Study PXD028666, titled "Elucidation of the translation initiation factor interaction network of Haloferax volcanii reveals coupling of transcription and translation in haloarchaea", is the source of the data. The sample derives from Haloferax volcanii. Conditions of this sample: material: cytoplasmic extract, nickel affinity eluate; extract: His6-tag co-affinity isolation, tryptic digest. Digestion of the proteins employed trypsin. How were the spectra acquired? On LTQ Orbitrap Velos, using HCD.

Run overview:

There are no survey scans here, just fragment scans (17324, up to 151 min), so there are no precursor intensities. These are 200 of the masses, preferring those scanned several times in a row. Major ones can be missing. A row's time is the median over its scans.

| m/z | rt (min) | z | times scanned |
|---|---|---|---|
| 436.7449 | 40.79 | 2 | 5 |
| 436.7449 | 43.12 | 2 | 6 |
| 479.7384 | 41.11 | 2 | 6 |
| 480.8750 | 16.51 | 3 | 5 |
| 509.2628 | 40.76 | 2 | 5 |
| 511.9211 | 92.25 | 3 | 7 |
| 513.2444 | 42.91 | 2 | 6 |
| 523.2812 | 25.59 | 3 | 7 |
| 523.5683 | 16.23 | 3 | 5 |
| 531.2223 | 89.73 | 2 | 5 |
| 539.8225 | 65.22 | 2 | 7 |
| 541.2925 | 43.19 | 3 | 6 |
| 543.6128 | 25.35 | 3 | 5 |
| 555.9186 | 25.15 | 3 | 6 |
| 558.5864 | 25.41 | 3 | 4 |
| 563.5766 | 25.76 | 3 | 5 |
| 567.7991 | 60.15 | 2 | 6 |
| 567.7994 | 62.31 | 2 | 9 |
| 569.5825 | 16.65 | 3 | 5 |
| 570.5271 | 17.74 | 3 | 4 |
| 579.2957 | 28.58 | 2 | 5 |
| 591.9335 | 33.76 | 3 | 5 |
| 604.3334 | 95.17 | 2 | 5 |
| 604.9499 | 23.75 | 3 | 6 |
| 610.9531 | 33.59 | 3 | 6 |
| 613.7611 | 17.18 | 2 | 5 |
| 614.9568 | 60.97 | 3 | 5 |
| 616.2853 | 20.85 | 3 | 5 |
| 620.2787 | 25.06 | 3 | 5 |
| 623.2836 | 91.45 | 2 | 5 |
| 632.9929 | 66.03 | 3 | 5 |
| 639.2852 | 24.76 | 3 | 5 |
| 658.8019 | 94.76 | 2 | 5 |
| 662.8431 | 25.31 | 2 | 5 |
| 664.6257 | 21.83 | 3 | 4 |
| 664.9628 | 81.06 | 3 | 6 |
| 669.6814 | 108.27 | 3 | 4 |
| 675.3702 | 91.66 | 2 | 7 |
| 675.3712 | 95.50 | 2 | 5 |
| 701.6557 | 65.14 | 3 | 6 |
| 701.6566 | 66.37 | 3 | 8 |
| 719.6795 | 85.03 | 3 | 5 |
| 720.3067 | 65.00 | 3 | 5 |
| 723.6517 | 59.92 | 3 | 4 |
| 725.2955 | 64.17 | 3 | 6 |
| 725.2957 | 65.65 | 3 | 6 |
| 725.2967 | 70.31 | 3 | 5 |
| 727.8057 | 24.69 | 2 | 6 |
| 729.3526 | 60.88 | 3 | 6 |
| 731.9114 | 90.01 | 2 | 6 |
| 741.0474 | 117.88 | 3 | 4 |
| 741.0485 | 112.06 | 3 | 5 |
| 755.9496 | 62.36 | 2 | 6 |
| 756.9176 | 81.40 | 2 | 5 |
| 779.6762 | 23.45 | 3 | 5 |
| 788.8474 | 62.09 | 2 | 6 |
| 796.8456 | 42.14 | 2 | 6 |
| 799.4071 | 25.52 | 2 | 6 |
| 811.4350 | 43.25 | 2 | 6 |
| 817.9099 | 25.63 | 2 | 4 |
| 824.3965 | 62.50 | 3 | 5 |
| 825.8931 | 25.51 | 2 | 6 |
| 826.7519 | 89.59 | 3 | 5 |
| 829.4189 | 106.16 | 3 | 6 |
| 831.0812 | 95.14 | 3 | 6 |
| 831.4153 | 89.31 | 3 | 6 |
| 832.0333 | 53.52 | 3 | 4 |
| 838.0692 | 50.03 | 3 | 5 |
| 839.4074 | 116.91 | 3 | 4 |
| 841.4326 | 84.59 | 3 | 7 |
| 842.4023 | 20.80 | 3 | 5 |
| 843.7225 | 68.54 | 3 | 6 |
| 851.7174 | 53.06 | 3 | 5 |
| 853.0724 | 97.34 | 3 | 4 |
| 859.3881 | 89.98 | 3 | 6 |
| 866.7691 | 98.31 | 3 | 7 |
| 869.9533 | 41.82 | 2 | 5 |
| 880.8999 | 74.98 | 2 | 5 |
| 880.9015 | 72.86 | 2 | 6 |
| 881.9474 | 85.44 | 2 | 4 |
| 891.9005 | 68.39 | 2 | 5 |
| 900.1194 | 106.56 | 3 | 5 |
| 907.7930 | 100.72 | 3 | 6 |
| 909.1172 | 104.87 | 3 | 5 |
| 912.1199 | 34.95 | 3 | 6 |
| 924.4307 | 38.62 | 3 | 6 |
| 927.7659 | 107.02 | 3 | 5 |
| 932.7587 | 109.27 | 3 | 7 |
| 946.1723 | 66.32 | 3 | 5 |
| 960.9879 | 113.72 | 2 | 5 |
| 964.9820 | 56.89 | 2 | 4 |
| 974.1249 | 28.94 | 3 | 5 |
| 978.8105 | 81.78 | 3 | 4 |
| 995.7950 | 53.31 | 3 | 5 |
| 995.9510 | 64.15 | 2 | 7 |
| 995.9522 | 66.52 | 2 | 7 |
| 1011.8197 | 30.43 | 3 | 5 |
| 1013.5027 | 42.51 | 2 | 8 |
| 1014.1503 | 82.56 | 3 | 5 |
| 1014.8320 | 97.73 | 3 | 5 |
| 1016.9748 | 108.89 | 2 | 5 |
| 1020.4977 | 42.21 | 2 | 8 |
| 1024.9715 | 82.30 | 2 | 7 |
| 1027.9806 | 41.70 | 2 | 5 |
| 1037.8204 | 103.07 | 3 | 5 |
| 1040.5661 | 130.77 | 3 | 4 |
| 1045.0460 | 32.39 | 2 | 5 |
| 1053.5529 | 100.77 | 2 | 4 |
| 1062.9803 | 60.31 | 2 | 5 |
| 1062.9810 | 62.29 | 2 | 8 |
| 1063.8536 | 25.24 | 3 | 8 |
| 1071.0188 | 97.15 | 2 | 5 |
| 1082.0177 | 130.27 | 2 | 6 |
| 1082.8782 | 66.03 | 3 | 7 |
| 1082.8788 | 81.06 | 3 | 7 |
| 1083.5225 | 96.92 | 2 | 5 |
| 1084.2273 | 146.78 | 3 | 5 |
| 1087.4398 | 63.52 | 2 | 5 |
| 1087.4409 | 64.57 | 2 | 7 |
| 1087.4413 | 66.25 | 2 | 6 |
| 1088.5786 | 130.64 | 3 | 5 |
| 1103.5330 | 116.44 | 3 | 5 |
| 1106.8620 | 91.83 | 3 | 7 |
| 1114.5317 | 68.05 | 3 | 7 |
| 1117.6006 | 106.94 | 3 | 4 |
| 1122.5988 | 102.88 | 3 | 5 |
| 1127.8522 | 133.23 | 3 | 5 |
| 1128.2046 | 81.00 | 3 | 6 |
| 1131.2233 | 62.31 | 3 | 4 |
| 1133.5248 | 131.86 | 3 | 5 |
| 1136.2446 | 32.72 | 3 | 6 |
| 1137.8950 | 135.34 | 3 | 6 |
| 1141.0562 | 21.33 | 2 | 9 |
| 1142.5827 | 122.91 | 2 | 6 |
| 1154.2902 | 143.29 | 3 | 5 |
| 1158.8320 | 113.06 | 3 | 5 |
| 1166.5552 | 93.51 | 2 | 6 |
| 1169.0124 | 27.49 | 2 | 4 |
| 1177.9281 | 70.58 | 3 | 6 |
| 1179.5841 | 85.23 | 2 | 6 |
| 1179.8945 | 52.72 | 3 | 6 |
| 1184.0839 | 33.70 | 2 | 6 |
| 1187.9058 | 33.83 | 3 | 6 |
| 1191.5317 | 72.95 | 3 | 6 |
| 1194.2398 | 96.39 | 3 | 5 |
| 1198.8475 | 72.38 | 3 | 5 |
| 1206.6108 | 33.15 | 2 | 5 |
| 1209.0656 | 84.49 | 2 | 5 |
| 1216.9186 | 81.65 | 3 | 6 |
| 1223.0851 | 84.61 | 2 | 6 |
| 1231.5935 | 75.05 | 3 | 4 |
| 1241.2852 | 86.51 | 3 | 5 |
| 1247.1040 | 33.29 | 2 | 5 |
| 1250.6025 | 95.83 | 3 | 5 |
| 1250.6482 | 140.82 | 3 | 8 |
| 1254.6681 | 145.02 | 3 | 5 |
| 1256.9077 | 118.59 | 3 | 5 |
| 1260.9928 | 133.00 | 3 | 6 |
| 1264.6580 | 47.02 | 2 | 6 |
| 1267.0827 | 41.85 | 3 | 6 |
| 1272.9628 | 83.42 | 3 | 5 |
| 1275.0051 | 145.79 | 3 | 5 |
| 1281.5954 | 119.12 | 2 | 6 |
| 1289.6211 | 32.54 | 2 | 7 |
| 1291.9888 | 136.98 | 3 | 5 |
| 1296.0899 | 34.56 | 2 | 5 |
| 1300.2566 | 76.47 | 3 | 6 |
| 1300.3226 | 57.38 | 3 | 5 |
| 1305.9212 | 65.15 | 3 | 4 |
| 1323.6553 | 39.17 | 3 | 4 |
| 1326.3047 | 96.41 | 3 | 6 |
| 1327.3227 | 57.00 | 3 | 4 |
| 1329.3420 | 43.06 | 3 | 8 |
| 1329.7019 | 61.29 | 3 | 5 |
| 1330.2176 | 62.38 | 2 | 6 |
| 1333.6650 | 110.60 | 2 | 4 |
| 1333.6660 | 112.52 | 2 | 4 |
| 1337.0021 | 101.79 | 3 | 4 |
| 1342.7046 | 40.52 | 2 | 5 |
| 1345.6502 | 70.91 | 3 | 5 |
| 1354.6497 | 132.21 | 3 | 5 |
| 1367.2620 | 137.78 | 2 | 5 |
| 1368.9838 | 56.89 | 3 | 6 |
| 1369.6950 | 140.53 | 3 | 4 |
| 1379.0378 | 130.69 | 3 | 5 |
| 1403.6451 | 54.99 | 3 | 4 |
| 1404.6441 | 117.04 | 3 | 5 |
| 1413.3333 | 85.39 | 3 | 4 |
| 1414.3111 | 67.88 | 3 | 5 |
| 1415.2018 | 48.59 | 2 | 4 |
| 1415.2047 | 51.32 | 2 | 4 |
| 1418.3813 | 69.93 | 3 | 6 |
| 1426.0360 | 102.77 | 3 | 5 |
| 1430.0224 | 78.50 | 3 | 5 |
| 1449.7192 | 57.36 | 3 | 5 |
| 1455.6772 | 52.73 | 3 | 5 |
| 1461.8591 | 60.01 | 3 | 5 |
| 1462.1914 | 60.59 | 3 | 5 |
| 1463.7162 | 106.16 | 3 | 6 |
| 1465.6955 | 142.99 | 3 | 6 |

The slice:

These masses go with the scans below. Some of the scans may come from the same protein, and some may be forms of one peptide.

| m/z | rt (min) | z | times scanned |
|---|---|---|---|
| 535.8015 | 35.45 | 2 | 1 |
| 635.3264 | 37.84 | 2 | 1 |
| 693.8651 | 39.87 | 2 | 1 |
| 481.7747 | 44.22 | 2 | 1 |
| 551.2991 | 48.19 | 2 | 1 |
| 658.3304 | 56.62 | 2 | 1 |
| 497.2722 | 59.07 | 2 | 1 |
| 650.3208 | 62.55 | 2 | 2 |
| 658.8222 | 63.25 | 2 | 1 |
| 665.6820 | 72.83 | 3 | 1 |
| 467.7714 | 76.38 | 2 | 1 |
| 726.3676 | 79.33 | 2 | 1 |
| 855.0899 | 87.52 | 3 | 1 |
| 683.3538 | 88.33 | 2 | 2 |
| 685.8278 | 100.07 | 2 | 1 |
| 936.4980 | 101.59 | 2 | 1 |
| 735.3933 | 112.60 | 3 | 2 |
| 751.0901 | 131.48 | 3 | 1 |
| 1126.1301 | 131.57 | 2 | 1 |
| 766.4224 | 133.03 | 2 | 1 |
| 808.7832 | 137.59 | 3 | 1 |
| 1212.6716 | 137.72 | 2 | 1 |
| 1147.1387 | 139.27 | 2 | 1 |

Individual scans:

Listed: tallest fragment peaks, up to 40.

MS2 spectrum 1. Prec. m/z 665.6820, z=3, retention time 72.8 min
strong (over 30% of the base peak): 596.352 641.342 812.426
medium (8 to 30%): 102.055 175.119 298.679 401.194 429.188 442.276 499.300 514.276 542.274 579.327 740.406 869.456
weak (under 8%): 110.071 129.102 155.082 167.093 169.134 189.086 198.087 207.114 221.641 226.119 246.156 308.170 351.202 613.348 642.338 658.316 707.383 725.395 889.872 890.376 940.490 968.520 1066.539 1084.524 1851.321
Potential peptides: {"SFGHLVVEASGVSEPGPVAR": "99%"}
From: GTP-binding protein (JK351_06720, A0A8T5CPA8)
Peak labels:
immonium E: 102.055
immonium H: 110.071
int(PG): 155.082
y1: 175.119
a2: 207.114
y4^2: 221.641
y2: 246.156
y6^2: 298.679
int(GHL): 308.170
int(PGPV): 351.202
a4: 401.194
b4: 429.188
y4: 442.276
y5: 499.300
a5: 514.276
b5: 542.274
y6-NH3: 579.327
y6: 596.352
a6: 613.348
b6: 641.342
y7-H2O: 707.383
y7: 725.395
b7: 740.406
y8: 812.426
b8: 869.456
b9: 940.490
y10: 968.520
b11-H2O: 1066.539

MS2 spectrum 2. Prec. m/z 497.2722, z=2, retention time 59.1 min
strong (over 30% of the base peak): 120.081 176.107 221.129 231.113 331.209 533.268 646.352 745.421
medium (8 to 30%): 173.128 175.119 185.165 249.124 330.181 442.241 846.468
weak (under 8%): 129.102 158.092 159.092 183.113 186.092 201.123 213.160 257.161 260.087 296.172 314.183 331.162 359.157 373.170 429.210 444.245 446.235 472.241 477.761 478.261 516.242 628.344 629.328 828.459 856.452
Potential peptides: {"FTVLSDGVR": "99%"}
From: Aspartate carbamoyltransferase regulatory chain (pyrI, A0A558G871)
Peak labels:
immonium F: 120.081
y1-NH3: 158.092
int(TV-CO): 173.128
y1: 175.119
int(TV-H2O): 183.113
int(VL-CO): 185.165
int(TV): 201.123
int(VL): 213.160
a2: 221.129
b2-H2O: 231.113
b2: 249.124
y2-NH3: 257.161
int(SDG): 260.087
y3-NH3: 314.183
b3-H2O: 330.181
y3: 331.209
int(SDGV): 359.157
int(LSDG): 373.170
y4-NH3: 429.210
y4: 446.235
y5-NH3: 516.242
y5: 533.268
y6-H2O: 628.344
y6-NH3: 629.328
y6: 646.352
y7: 745.421
y8-H2O: 828.459
y8: 846.468

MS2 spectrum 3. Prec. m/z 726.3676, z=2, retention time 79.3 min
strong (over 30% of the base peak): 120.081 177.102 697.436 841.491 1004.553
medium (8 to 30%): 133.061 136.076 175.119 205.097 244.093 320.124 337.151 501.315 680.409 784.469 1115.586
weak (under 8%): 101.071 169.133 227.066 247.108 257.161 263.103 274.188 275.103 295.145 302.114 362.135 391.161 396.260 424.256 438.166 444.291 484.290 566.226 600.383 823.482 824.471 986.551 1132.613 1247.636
Potential peptides: {"GFDQYGSPVGGLVR": "99%"}
From: Succinylglutamate desuccinylase/aspartoacylase family protein (JK351_07205, A0A8T5CKY7)
Peak labels:
immonium Q: 101.071
immonium F: 120.081
immonium Y: 136.076
y1: 175.119
a2: 177.102
b2: 205.097
int(DQ): 244.093
y2-NH3: 257.161
int(FD): 263.103
y2: 274.188
b3-H2O: 302.114
b3: 320.124
int(FDQ): 391.161
int(PVGGL): 424.256
y4: 444.291
y5-NH3: 484.290
y5: 501.315
y6: 600.383
y7-NH3: 680.409
y7: 697.436
y8: 784.469
y9-H2O: 823.482
y9-NH3: 824.471
y9: 841.491
y10-H2O: 986.551
y10: 1004.553
y11-NH3: 1115.586
y11: 1132.613
y12: 1247.636

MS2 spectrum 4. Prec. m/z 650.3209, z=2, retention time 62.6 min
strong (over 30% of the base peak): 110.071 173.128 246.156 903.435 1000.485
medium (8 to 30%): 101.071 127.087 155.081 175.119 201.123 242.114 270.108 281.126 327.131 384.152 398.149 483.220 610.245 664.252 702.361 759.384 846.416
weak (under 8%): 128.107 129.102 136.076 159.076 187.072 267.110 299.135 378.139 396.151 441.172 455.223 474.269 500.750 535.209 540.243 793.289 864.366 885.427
Potential peptides: {"ADLPGSGPMLDAR": "99%"}
From: Helix-turn-helix domain-containing protein (JK351_09990, A0A8T5CPV2)
Peak labels:
int(PG-CO): 127.087
int(PG): 155.081
a2: 159.076
y1: 175.119
b2: 187.072
int(PGS): 242.114
y2: 246.156
int(PGSG): 299.135
y4: 474.269
y10^2: 500.750
y6: 702.361
y7: 759.384
y8: 846.416
y9-H2O: 885.427
y9: 903.435
y10: 1000.485

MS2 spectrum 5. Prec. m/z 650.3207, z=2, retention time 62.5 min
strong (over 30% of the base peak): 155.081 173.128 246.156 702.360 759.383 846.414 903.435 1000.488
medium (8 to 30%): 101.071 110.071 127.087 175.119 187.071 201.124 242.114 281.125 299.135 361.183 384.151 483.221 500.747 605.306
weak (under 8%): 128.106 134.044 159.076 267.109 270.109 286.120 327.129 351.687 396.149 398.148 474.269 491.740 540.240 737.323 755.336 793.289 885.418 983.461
The same precursor as scan 4 and at about the same time. Shared peaks include scan 4's y2, y4, y6, y7, y8, y9, y10 and y10^2.
Potential peptides: {"ADLPGSGPMLDAR": "99%"}
From: Helix-turn-helix domain-containing protein (JK351_09990, A0A8T5CPV2)
Peak labels:
int(PG-CO): 127.087
int(PG): 155.081
a2: 159.076
y1: 175.119
b2: 187.071
int(PGS): 242.114
y2: 246.156
int(GPM): 286.120
int(PGSG): 299.135
y6^2: 351.687
y3: 361.183
y4: 474.269
y10-H2O^2: 491.740
y10^2: 500.747
y5: 605.306
y6: 702.360
y7: 759.383
y8: 846.414
y9-H2O: 885.418
y9: 903.435
y10-NH3: 983.461
y10: 1000.488

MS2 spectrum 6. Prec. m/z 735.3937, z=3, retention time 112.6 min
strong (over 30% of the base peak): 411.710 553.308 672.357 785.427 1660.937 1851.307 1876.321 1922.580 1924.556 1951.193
Potential peptides: {"RAPLDPDGAAAVLGDLPDSVVR": "60%"}
From: GTP-binding protein (JK351_06720, A0A8T5CPA8), if the peptide is right
Peak labels:
b8^2: 411.710
b5: 553.308
y6: 672.357

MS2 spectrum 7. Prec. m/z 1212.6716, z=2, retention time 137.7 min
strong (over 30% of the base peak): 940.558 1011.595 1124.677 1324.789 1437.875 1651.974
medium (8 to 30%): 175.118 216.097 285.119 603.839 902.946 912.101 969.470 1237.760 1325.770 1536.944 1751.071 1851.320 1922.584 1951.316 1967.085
Potential peptides: {"ELSQSEVDVLSLIAPAASINIVR": "99%"}
From: Aspartate carbamoyltransferase regulatory chain (pyrI, A0A558G871)
Peak labels:
y1: 175.118
int(SQ): 216.097
y9: 940.558
y10: 1011.595
y11: 1124.677
y12: 1237.760
y13: 1324.789
y14: 1437.875
y15: 1536.944
y16: 1651.974

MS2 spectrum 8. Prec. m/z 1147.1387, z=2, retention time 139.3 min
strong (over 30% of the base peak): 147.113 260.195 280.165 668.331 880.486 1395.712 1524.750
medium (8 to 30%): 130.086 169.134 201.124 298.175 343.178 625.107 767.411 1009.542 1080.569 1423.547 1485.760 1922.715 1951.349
Potential peptides: {"[Acetyl]-SGRPLDVLEASLDEPVTVLLK": "99%"}
From: Like-Sm ribonucleoprotein core (FQA18_04480, A0A558GDG4)
Peak labels:
y1-NH3: 130.086
y1: 147.113
int(SL): 201.124
y2: 260.195
int(PVT-H2O): 280.165
int(PVT): 298.175
b3: 343.178
b6: 668.331
b7: 767.411
b8: 880.486
b9: 1009.542
b10: 1080.569
b13: 1395.712
b14: 1524.750

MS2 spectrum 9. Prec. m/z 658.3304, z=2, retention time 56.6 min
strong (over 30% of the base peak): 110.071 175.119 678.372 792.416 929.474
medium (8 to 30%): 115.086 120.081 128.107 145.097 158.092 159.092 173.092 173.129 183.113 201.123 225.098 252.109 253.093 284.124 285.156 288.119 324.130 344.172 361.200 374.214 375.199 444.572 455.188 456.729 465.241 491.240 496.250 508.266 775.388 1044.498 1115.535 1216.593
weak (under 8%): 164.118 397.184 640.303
Potential peptides: {"VTADHNGIFWR": "99%"}
From: Succinylglutamate desuccinylase/aspartoacylase family protein (JK351_07205, A0A8T5CKY7)
Peak labels:
immonium H: 110.071
immonium F: 120.081
int(TA-CO): 145.097
y1-NH3: 158.092
immonium W: 159.092
int(TA): 173.092
a2: 173.129
y1: 175.119
b2-H2O: 183.113
b2: 201.123
int(DH-CO): 225.098
int(HN): 252.109
int(DH): 253.093
int(NGI): 285.156
int(TAD): 288.119
int(ADH): 324.130
y2-NH3: 344.172
y2: 361.200
y7-NH3^2: 456.729
y7^2: 465.241
y3-NH3: 491.240
y3: 508.266
y5: 678.372
y6-NH3: 775.388
y6: 792.416
y7: 929.474
y8: 1044.498
y9: 1115.535
y10: 1216.593

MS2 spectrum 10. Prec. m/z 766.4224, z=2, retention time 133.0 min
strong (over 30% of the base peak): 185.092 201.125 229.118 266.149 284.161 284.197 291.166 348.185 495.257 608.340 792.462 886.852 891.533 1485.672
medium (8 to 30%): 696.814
Potential peptides: {"LDEPSVVALLFGSGK": "99%"}
From: TATA-box-binding protein 1 (tbp1, D4GZA2)
Peak labels:
int(PS): 185.092
a2: 201.125
b2: 229.118
int(PSV-H2O): 266.149
int(PSV): 284.161
int(VAL): 284.197
y3: 291.166
y4: 348.185
y5: 495.257
y6: 608.340
y8: 792.462
y9: 891.533

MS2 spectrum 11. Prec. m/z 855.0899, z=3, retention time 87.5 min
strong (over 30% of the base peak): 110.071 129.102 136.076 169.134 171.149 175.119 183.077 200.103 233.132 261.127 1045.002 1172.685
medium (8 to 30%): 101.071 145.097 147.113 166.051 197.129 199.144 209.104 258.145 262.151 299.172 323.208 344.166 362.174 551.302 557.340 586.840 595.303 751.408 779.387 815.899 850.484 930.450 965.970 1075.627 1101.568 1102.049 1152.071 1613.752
Potential peptides: {"M[Oxidation]ITLGTASAAPGEMDVGRLEVGESR": "90%"}
From: Succinylglutamate desuccinylase/aspartoacylase family protein (JK351_07205, A0A8T5CKY7)
Peak labels:
y1: 175.119
b2-CH4SO: 197.129
a2: 233.132
b2: 261.127
y2: 262.151
b3-H2O: 344.166
b3: 362.174
y10^2: 551.302
y15^2: 815.899
y18^2: 930.450
y19^2: 965.970
y21^2: 1045.002
y23^2: 1152.071
y15-NH3: 1613.752

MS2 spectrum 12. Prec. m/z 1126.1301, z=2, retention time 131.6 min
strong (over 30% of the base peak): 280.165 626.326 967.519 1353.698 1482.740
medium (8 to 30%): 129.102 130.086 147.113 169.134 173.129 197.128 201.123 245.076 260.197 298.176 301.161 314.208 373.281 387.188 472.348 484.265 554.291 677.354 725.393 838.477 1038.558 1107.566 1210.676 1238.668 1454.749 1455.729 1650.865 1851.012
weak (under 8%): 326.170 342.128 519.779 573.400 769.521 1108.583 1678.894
Compared with scan 8, this peptide measures about 42.02 Da lighter. The peaks in common include scan 8's y1 and y2. Shifted by that mass: scan 8's b3 to 301.161, b6 to 626.326, b7 to 725.393, b8 to 838.477, b9 to 967.519.
Potential peptides: {"SGRPLDVLEASLDEPVTVLLK": "99%"}
From: Like-Sm ribonucleoprotein core (FQA18_04480, A0A558GDG4)
Peak labels:
y1-H2O: 129.102
y1-NH3: 130.086
y1: 147.113
int(PV-CO): 169.134
int(SL-CO): 173.129
int(PV): 197.128
int(SL): 201.123
int(DE): 245.076
y2: 260.197
int(PVT-H2O): 280.165
int(PVT): 298.176
b3: 301.161
int(TVL): 314.208
int(PLD): 326.170
int(DEP): 342.128
y3: 373.281
int(ASLD): 387.188
y4: 472.348
b10^2: 519.779
b11-H2O^2: 554.291
y5: 573.400
b6: 626.326
b13^2: 677.354
b7: 725.393
y7: 769.521
b8: 838.477
b9: 967.519
b10: 1038.558
a12: 1210.676
b12: 1238.668
b13: 1353.698
a14: 1454.749
b14: 1482.740

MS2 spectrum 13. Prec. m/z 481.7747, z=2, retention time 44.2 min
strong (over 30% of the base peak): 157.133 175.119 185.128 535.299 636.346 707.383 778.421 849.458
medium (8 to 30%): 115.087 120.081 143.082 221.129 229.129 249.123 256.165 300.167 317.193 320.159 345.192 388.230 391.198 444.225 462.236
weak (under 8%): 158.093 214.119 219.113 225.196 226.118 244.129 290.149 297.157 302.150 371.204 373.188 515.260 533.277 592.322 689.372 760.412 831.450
Potential peptides: {"IAAATFAAAR": "99%"}
From: Succinylglutamate desuccinylase/aspartoacylase family protein (JK351_07205, A0A8T5CKY7)
Peak labels:
int(AA-CO): 115.087
immonium F: 120.081
int(AA): 143.082
a2: 157.133
y1-NH3: 158.093
y1: 175.119
b2: 185.128
int(AAA): 214.119
int(FA): 219.113
int(TF-CO): 221.129
int(AAT-H2O): 226.118
y2-NH3: 229.129
int(AAT): 244.129
int(TF): 249.123
b3: 256.165
int(FAA): 290.149
y3-NH3: 300.167
int(ATF-H2O): 302.150
y3: 317.193
int(ATF): 320.159
y7-H2O^2: 345.192
y4-NH3: 371.204
y4: 388.230
int(AATF): 391.198
y5: 535.299
y6: 636.346
y7-H2O: 689.372
y7: 707.383
y8-H2O: 760.412
y8: 778.421
y9-H2O: 831.450
y9: 849.458

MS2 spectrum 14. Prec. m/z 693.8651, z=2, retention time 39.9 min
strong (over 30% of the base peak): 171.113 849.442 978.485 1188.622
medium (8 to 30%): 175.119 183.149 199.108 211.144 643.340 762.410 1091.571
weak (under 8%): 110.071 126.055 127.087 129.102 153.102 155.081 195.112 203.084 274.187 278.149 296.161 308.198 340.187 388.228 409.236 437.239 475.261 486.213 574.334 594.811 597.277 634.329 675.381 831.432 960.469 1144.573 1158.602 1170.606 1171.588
Potential peptides: {"TPPIESSTVSNVR": "99%"}
From: Transcription termination factor FttA (fttA, A0A8T5D1J0)
Peak labels:
a2: 171.113
y1: 175.119
int(PI-CO): 183.149
int(PP): 195.112
b2: 199.108
int(PI): 211.144
y2: 274.187
b3-H2O: 278.149
b3: 296.161
int(PPI): 308.198
int(PIE): 340.187
y3: 388.228
int(PPIE): 437.239
y4: 475.261
y5: 574.334
y11^2: 594.811
y12^2: 643.340
y6: 675.381
y7: 762.410
y8-H2O: 831.432
y8: 849.442
y9-H2O: 960.469
y9: 978.485
y10: 1091.571
y11-H2O: 1170.606
y11-NH3: 1171.588
y11: 1188.622

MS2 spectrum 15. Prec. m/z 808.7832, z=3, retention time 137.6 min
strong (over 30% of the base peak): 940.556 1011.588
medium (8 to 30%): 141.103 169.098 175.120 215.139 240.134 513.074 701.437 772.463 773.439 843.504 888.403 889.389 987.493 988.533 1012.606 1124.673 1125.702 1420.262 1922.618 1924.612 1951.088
The same neutral mass as scan 7, at another charge and at about the same time. The peaks in common include that scan's y1, y9, y10 and y11.
Potential peptides: {"ELSQSEVDVLSLIAPAASINIVR": "90%"}
From: Aspartate carbamoyltransferase regulatory chain (pyrI, A0A558G871)
Peak labels:
int(AP-CO): 141.103
int(AP): 169.098
y1: 175.120
a2: 215.139
int(APA): 240.134
y6: 701.437
y7: 772.463
y8: 843.504
b8: 888.403
y9: 940.556
y10: 1011.588
y11: 1124.673

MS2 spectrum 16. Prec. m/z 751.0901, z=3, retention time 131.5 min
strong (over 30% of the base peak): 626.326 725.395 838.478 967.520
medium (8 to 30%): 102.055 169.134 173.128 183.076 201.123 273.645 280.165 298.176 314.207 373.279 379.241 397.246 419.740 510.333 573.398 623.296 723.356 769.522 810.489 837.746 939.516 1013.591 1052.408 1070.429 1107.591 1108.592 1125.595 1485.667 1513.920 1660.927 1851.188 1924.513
Same neutral mass as scan 12, at another charge and at about the same time. Shared peaks include that scan's b6, b7, b8, b9, y3, y5 and y7.
Potential peptides: {"SGRPLDVLEASLDEPVTVLLK": "90%"}
From: Like-Sm ribonucleoprotein core (FQA18_04480, A0A558GDG4)
Peak labels:
immonium E: 102.055
int(SL-CO): 173.128
int(SL): 201.123
int(PVT-H2O): 280.165
int(PVT): 298.176
int(TVL): 314.207
y3: 373.279
int(PVTV): 397.246
b8^2: 419.740
int(PVTVL): 510.333
y5: 573.398
b6: 626.326
b7: 725.395
y7: 769.522
a8: 810.489
b8: 838.478
b9: 967.520
y9: 1013.591
b11-H2O: 1107.591
b11-H2O iso1: 1108.592
b11: 1125.595

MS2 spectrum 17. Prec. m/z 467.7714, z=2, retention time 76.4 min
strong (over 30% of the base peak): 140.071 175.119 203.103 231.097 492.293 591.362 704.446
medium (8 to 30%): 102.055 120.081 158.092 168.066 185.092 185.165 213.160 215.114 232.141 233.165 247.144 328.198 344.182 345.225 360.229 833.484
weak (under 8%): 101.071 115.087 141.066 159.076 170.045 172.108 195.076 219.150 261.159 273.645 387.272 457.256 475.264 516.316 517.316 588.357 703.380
Potential peptides: {"TELVFIGR": "99%"}
From: GTP-binding protein (JK351_06720, A0A8T5CPA8)
Peak labels:
immonium E: 102.055
immonium F: 120.081
y1-NH3: 158.092
y1: 175.119
int(LV-CO): 185.165
a2: 203.103
int(LV): 213.160
y2-NH3: 215.114
int(VF-CO): 219.150
b2: 231.097
y2: 232.141
int(FI-CO): 233.165
int(VF): 247.144
int(FI): 261.159
y3-NH3: 328.198
b3: 344.182
y3: 345.225
int(LVF): 360.229
y4-NH3: 475.264
y4: 492.293
y5: 591.362
y6: 704.446
y7: 833.484

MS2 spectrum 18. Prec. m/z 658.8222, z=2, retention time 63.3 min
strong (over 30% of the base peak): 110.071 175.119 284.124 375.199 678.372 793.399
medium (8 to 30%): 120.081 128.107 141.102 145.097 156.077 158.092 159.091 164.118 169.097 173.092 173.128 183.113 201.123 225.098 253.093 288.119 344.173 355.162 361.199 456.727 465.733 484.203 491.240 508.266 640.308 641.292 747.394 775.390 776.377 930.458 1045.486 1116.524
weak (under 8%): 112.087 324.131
Potential peptides: {"VTADHDGIFWR": "99%"}
From: Succinylglutamate desuccinylase/aspartoacylase family protein (JK351_07205, A0A8T5CKY7) (or a close relative)
Peak labels:
immonium H: 110.071
immonium R-NH3: 112.087
immonium F: 120.081
int(TA-CO): 145.097
y1-NH3: 158.092
immonium W: 159.091
int(TA): 173.092
a2: 173.128
y1: 175.119
b2-H2O: 183.113
b2: 201.123
int(DH-CO): 225.098
int(DH): 253.093
int(TAD): 288.119
int(ADH): 324.131
y2-NH3: 344.173
y2: 361.199
y7-H2O^2: 456.727
y7^2: 465.733
y3-NH3: 491.240
y3: 508.266
y5: 678.372
y6-H2O: 775.390
y6-NH3: 776.377
y6: 793.399
y7: 930.458
y8: 1045.486
y9: 1116.524

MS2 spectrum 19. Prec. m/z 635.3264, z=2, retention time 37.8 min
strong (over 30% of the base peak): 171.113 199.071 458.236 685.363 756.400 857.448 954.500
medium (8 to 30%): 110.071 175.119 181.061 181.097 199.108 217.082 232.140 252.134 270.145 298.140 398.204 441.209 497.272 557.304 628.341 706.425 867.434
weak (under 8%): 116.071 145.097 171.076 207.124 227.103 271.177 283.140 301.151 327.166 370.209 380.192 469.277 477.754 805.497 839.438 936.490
Potential peptides: {"ESVPTAGAVPEGR": "99%"}
From: GTP-binding protein (JK351_06720, A0A8T5CPA8)
Peak labels:
int(AV): 171.113
y1: 175.119
int(PT-H2O): 181.097
b2-H2O: 199.071
int(PT): 199.108
b2: 217.082
int(PE): 227.103
y2: 232.140
int(PTA-H2O): 252.134
int(PTA): 270.145
b3-H2O: 298.140
int(TAGA): 301.151
int(PTAG): 327.166
int(PTAGA): 398.204
y4-NH3: 441.209
y4: 458.236
y10^2: 477.754
int(PTAGAV): 497.272
y5: 557.304
y6: 628.341
y7: 685.363
y8: 756.400
y9-H2O: 839.438
y9: 857.448
y10-H2O: 936.490
y10: 954.500

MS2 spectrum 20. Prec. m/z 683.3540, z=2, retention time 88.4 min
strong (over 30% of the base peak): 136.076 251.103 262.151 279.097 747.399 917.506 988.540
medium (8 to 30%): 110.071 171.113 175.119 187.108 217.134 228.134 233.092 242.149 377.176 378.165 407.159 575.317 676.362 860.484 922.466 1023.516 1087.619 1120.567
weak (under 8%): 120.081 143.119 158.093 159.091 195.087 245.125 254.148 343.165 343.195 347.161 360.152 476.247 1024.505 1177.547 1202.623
Potential peptides: {"YDVAGLATVVDSR": "99%"}
From: GTP-binding protein (JK351_06720, A0A8T5CPA8)
Peak labels:
immonium Y: 136.076
int(VA-CO): 143.119
y1-NH3: 158.093
int(VA): 171.113
y1: 175.119
int(VAG): 228.134
int(AGL): 242.149
y2-NH3: 245.125
a2: 251.103
y2: 262.151
b2: 279.097
int(GLAT): 343.195
b3-H2O: 360.152
y3: 377.176
b3: 378.165
y4: 476.247
y5: 575.317
y6: 676.362
y7: 747.399
y8: 860.484
y9: 917.506
y10: 988.540
y11: 1087.619

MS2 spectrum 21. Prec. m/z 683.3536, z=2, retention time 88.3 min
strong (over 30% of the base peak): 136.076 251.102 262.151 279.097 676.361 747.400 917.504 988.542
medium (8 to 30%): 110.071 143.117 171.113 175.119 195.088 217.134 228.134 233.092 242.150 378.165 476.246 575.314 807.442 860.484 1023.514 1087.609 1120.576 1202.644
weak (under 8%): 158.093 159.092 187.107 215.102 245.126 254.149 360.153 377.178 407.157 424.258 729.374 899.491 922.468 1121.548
Same precursor as scan 20 and at about the same time. The peaks in common include that scan's y4, y5, y6, y7, y8, y9, y10 and y11.
Potential peptides: {"YDVAGLATVVDSR": "99%"}
From: GTP-binding protein (JK351_06720, A0A8T5CPA8)
Peak labels:
immonium Y: 136.076
int(VA-CO): 143.117
y1-NH3: 158.093
int(VA): 171.113
y1: 175.119
int(DV-CO): 187.107
int(DV): 215.102
int(VAG): 228.134
int(AGL): 242.150
y2-NH3: 245.126
a2: 251.102
y2: 262.151
b2: 279.097
b3-H2O: 360.153
y3: 377.178
b3: 378.165
y4: 476.246
y5: 575.314
y6: 676.361
y7: 747.400
y8: 860.484
y9-H2O: 899.491
y9: 917.504
y10: 988.542
y11: 1087.609
y12: 1202.644

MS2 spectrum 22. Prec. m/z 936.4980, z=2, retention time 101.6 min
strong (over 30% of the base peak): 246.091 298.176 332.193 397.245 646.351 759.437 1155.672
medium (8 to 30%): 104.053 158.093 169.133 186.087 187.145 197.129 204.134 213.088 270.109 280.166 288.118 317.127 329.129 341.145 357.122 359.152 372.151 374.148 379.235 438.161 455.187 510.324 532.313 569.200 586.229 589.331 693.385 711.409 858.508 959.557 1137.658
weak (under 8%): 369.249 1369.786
Potential peptides: {"MNAGETIPVTVLGGSLGAGK": "99%"}
From: GTP-binding protein (JK351_06720, A0A8T5CPA8)
Peak labels:
immonium M: 104.053
int(NA-CO): 158.093
int(PV-CO): 169.133
int(NA): 186.087
int(PV): 197.129
y2: 204.134
b2: 246.091
int(GET-H2O): 270.109
int(PVT-H2O): 280.166
int(GET): 288.118
int(PVT): 298.176
b3: 317.127
y4: 332.193
b4-NH3: 357.122
int(NAGE): 372.151
b4: 374.148
int(PVTV): 397.245
y6: 532.313
b6-H2O: 586.229
y7: 589.331
y8: 646.351
y9: 759.437
y10: 858.508
y11: 959.557
y13-H2O: 1137.658
y13: 1155.672

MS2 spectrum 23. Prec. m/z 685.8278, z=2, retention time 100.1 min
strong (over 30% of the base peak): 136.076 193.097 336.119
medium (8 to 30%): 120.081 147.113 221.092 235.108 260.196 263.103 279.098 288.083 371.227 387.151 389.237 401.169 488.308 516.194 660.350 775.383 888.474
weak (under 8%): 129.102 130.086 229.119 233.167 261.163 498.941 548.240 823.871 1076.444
Potential peptides: {"GYDFLDGDVELK": "99%"}
From: Succinylglutamate desuccinylase/aspartoacylase family protein (JK351_07205, A0A8T5CKY7)
Peak labels:
immonium F: 120.081
y1-H2O: 129.102
y1-NH3: 130.086
immonium Y: 136.076
y1: 147.113
a2: 193.097
b2: 221.092
int(LD): 229.119
int(DF-CO): 235.108
y2: 260.196
int(DF): 263.103
int(YD): 279.098
int(DGD): 288.083
b3: 336.119
y3-H2O: 371.227
int(DGDV): 387.151
y3: 389.237
int(LDGD): 401.169
y4: 488.308
y6: 660.350
y7: 775.383
y8: 888.474

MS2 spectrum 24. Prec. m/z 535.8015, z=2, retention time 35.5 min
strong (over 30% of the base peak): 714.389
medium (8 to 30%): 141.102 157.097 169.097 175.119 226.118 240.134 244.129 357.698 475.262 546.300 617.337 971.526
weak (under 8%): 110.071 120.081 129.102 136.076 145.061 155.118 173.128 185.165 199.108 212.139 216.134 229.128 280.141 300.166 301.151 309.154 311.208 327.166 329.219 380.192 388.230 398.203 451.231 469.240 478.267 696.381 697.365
Potential peptides: {"VGSLPAASAAAR": "75%"}
Peak labels:
a2: 129.102
int(PA-CO): 141.102
int(GS): 145.061
b2: 157.097
int(PA): 169.097
y1: 175.119
a3: 216.134
b3-H2O: 226.118
y2-NH3: 229.128
int(PAA): 240.134
b3: 244.129
y3-NH3: 300.166
int(AASA): 301.151
int(PAAS): 327.166
y8^2: 357.698
y4: 388.230
int(PAASA): 398.203
int(PAASAA): 469.240
y5: 475.262
y6: 546.300
y7: 617.337
y8-H2O: 696.381
y8-NH3: 697.365
y8: 714.389
y11: 971.526

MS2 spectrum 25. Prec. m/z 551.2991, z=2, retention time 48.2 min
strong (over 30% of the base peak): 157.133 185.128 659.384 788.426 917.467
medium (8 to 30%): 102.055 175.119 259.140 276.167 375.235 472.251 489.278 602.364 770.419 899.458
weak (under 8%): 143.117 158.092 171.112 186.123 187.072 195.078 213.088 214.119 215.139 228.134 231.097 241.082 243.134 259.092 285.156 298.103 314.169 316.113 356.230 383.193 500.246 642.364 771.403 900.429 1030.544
Potential peptides: {"ALEEGLNVTR": "99%"}
From: Diphthine--ammonia ligase (JK351_10875, A0A8T5CC01)
Peak labels:
immonium E: 102.055
int(GL-CO): 143.117
a2: 157.133
y1-NH3: 158.092
int(GL): 171.112
y1: 175.119
b2: 185.128
int(NV-CO): 186.123
int(EG): 187.072
int(NV): 214.119
int(LE-CO): 215.139
int(LN): 228.134
int(EE-CO): 231.097
int(EE-H2O): 241.082
int(LE): 243.134
int(EE): 259.092
y2-NH3: 259.140
y2: 276.167
int(GLN): 285.156
int(EEG-H2O): 298.103
b3: 314.169
int(EEG): 316.113
y3: 375.235
y4-NH3: 472.251
y4: 489.278
y5: 602.364
y6: 659.384
y7-H2O: 770.419
y7-NH3: 771.403
y7: 788.426
y8-H2O: 899.458
y8: 917.467
y9: 1030.544

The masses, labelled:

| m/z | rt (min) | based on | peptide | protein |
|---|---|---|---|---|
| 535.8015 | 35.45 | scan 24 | VGSLPAASAAAR (uncertain) | - |
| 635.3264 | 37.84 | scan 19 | ESVPTAGAVPEGR | GTP-binding protein (A0A8T5CPA8) |
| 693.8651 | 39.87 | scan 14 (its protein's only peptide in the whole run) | TPPIESSTVSNVR | fttA (rests on one peptide) |
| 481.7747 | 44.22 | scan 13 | IAAATFAAAR | Succinylglutamate desuccinylase/aspartoacylase family protein (A0A8T5CKY7) |
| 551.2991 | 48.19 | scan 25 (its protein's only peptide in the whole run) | ALEEGLNVTR | Diphthine--ammonia ligase (A0A8T5CC01) (rests on one peptide) |
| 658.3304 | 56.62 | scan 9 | VTADHNGIFWR | Succinylglutamate desuccinylase/aspartoacylase family protein (A0A8T5CKY7) |
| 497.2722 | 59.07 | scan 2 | FTVLSDGVR | pyrI |
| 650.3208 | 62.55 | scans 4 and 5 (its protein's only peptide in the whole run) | ADLPGSGPMLDAR | Helix-turn-helix domain-containing protein (A0A8T5CPV2) (rests on one peptide) |
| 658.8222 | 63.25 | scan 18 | VTADHDGIFWR | Succinylglutamate desuccinylase/aspartoacylase family protein (A0A8T5CKY7) (or a close relative) |
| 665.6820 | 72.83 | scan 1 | SFGHLVVEASGVSEPGPVAR | GTP-binding protein (A0A8T5CPA8) |
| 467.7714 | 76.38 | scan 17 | TELVFIGR | GTP-binding protein (A0A8T5CPA8) |
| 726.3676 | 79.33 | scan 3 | GFDQYGSPVGGLVR | Succinylglutamate desuccinylase/aspartoacylase family protein (A0A8T5CKY7) |
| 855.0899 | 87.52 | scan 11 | M[Oxidation]ITLGTASAAPGEMDVGRLEVGESR | Succinylglutamate desuccinylase/aspartoacylase family protein (A0A8T5CKY7) |
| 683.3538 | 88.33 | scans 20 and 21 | YDVAGLATVVDSR | GTP-binding protein (A0A8T5CPA8) |
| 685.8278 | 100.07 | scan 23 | GYDFLDGDVELK | Succinylglutamate desuccinylase/aspartoacylase family protein (A0A8T5CKY7) |
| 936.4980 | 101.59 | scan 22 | MNAGETIPVTVLGGSLGAGK | GTP-binding protein (A0A8T5CPA8) |
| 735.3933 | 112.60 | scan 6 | RAPLDPDGAAAVLGDLPDSVVR (uncertain) | GTP-binding protein (A0A8T5CPA8), if the peptide is right |
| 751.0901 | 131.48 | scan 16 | SGRPLDVLEASLDEPVTVLLK | Like-Sm ribonucleoprotein core (A0A558GDG4) |
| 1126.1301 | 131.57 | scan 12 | SGRPLDVLEASLDEPVTVLLK | Like-Sm ribonucleoprotein core (A0A558GDG4) |
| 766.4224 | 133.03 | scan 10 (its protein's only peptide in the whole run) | LDEPSVVALLFGSGK | tbp1 (rests on one peptide) |
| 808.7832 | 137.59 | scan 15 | ELSQSEVDVLSLIAPAASINIVR | pyrI |
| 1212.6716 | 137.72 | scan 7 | ELSQSEVDVLSLIAPAASINIVR | pyrI |
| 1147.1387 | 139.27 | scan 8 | [Acetyl]-SGRPLDVLEASLDEPVTVLLK | Like-Sm ribonucleoprotein core (A0A558GDG4) |

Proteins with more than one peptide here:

- Scans 1, 17, 19, 20, 21 and 22: 5 peptides of GTP-binding protein (JK351_06720, A0A8T5CPA8). These scans cover residues 1-20, 93-112, 123-135, 376-383 and 428-440 of its 441 residues. Scan 6 may belong here too.
- Scans 2, 7 and 15: 2 peptides of Aspartate carbamoyltransferase regulatory chain (pyrI, A0A558G871). These scans cover residues 66-88 and 127-135 of its 155 residues.
- Scans 3, 9, 11, 13, 18 and 23: 6 peptides of Succinylglutamate desuccinylase/aspartoacylase family protein (JK351_07205, A0A8T5CKY7). These scans cover residues 1-25, 120-129, 225-236, 243-256 and 285-295 of its 318 residues. 1 of the peptides could also come from a close relative.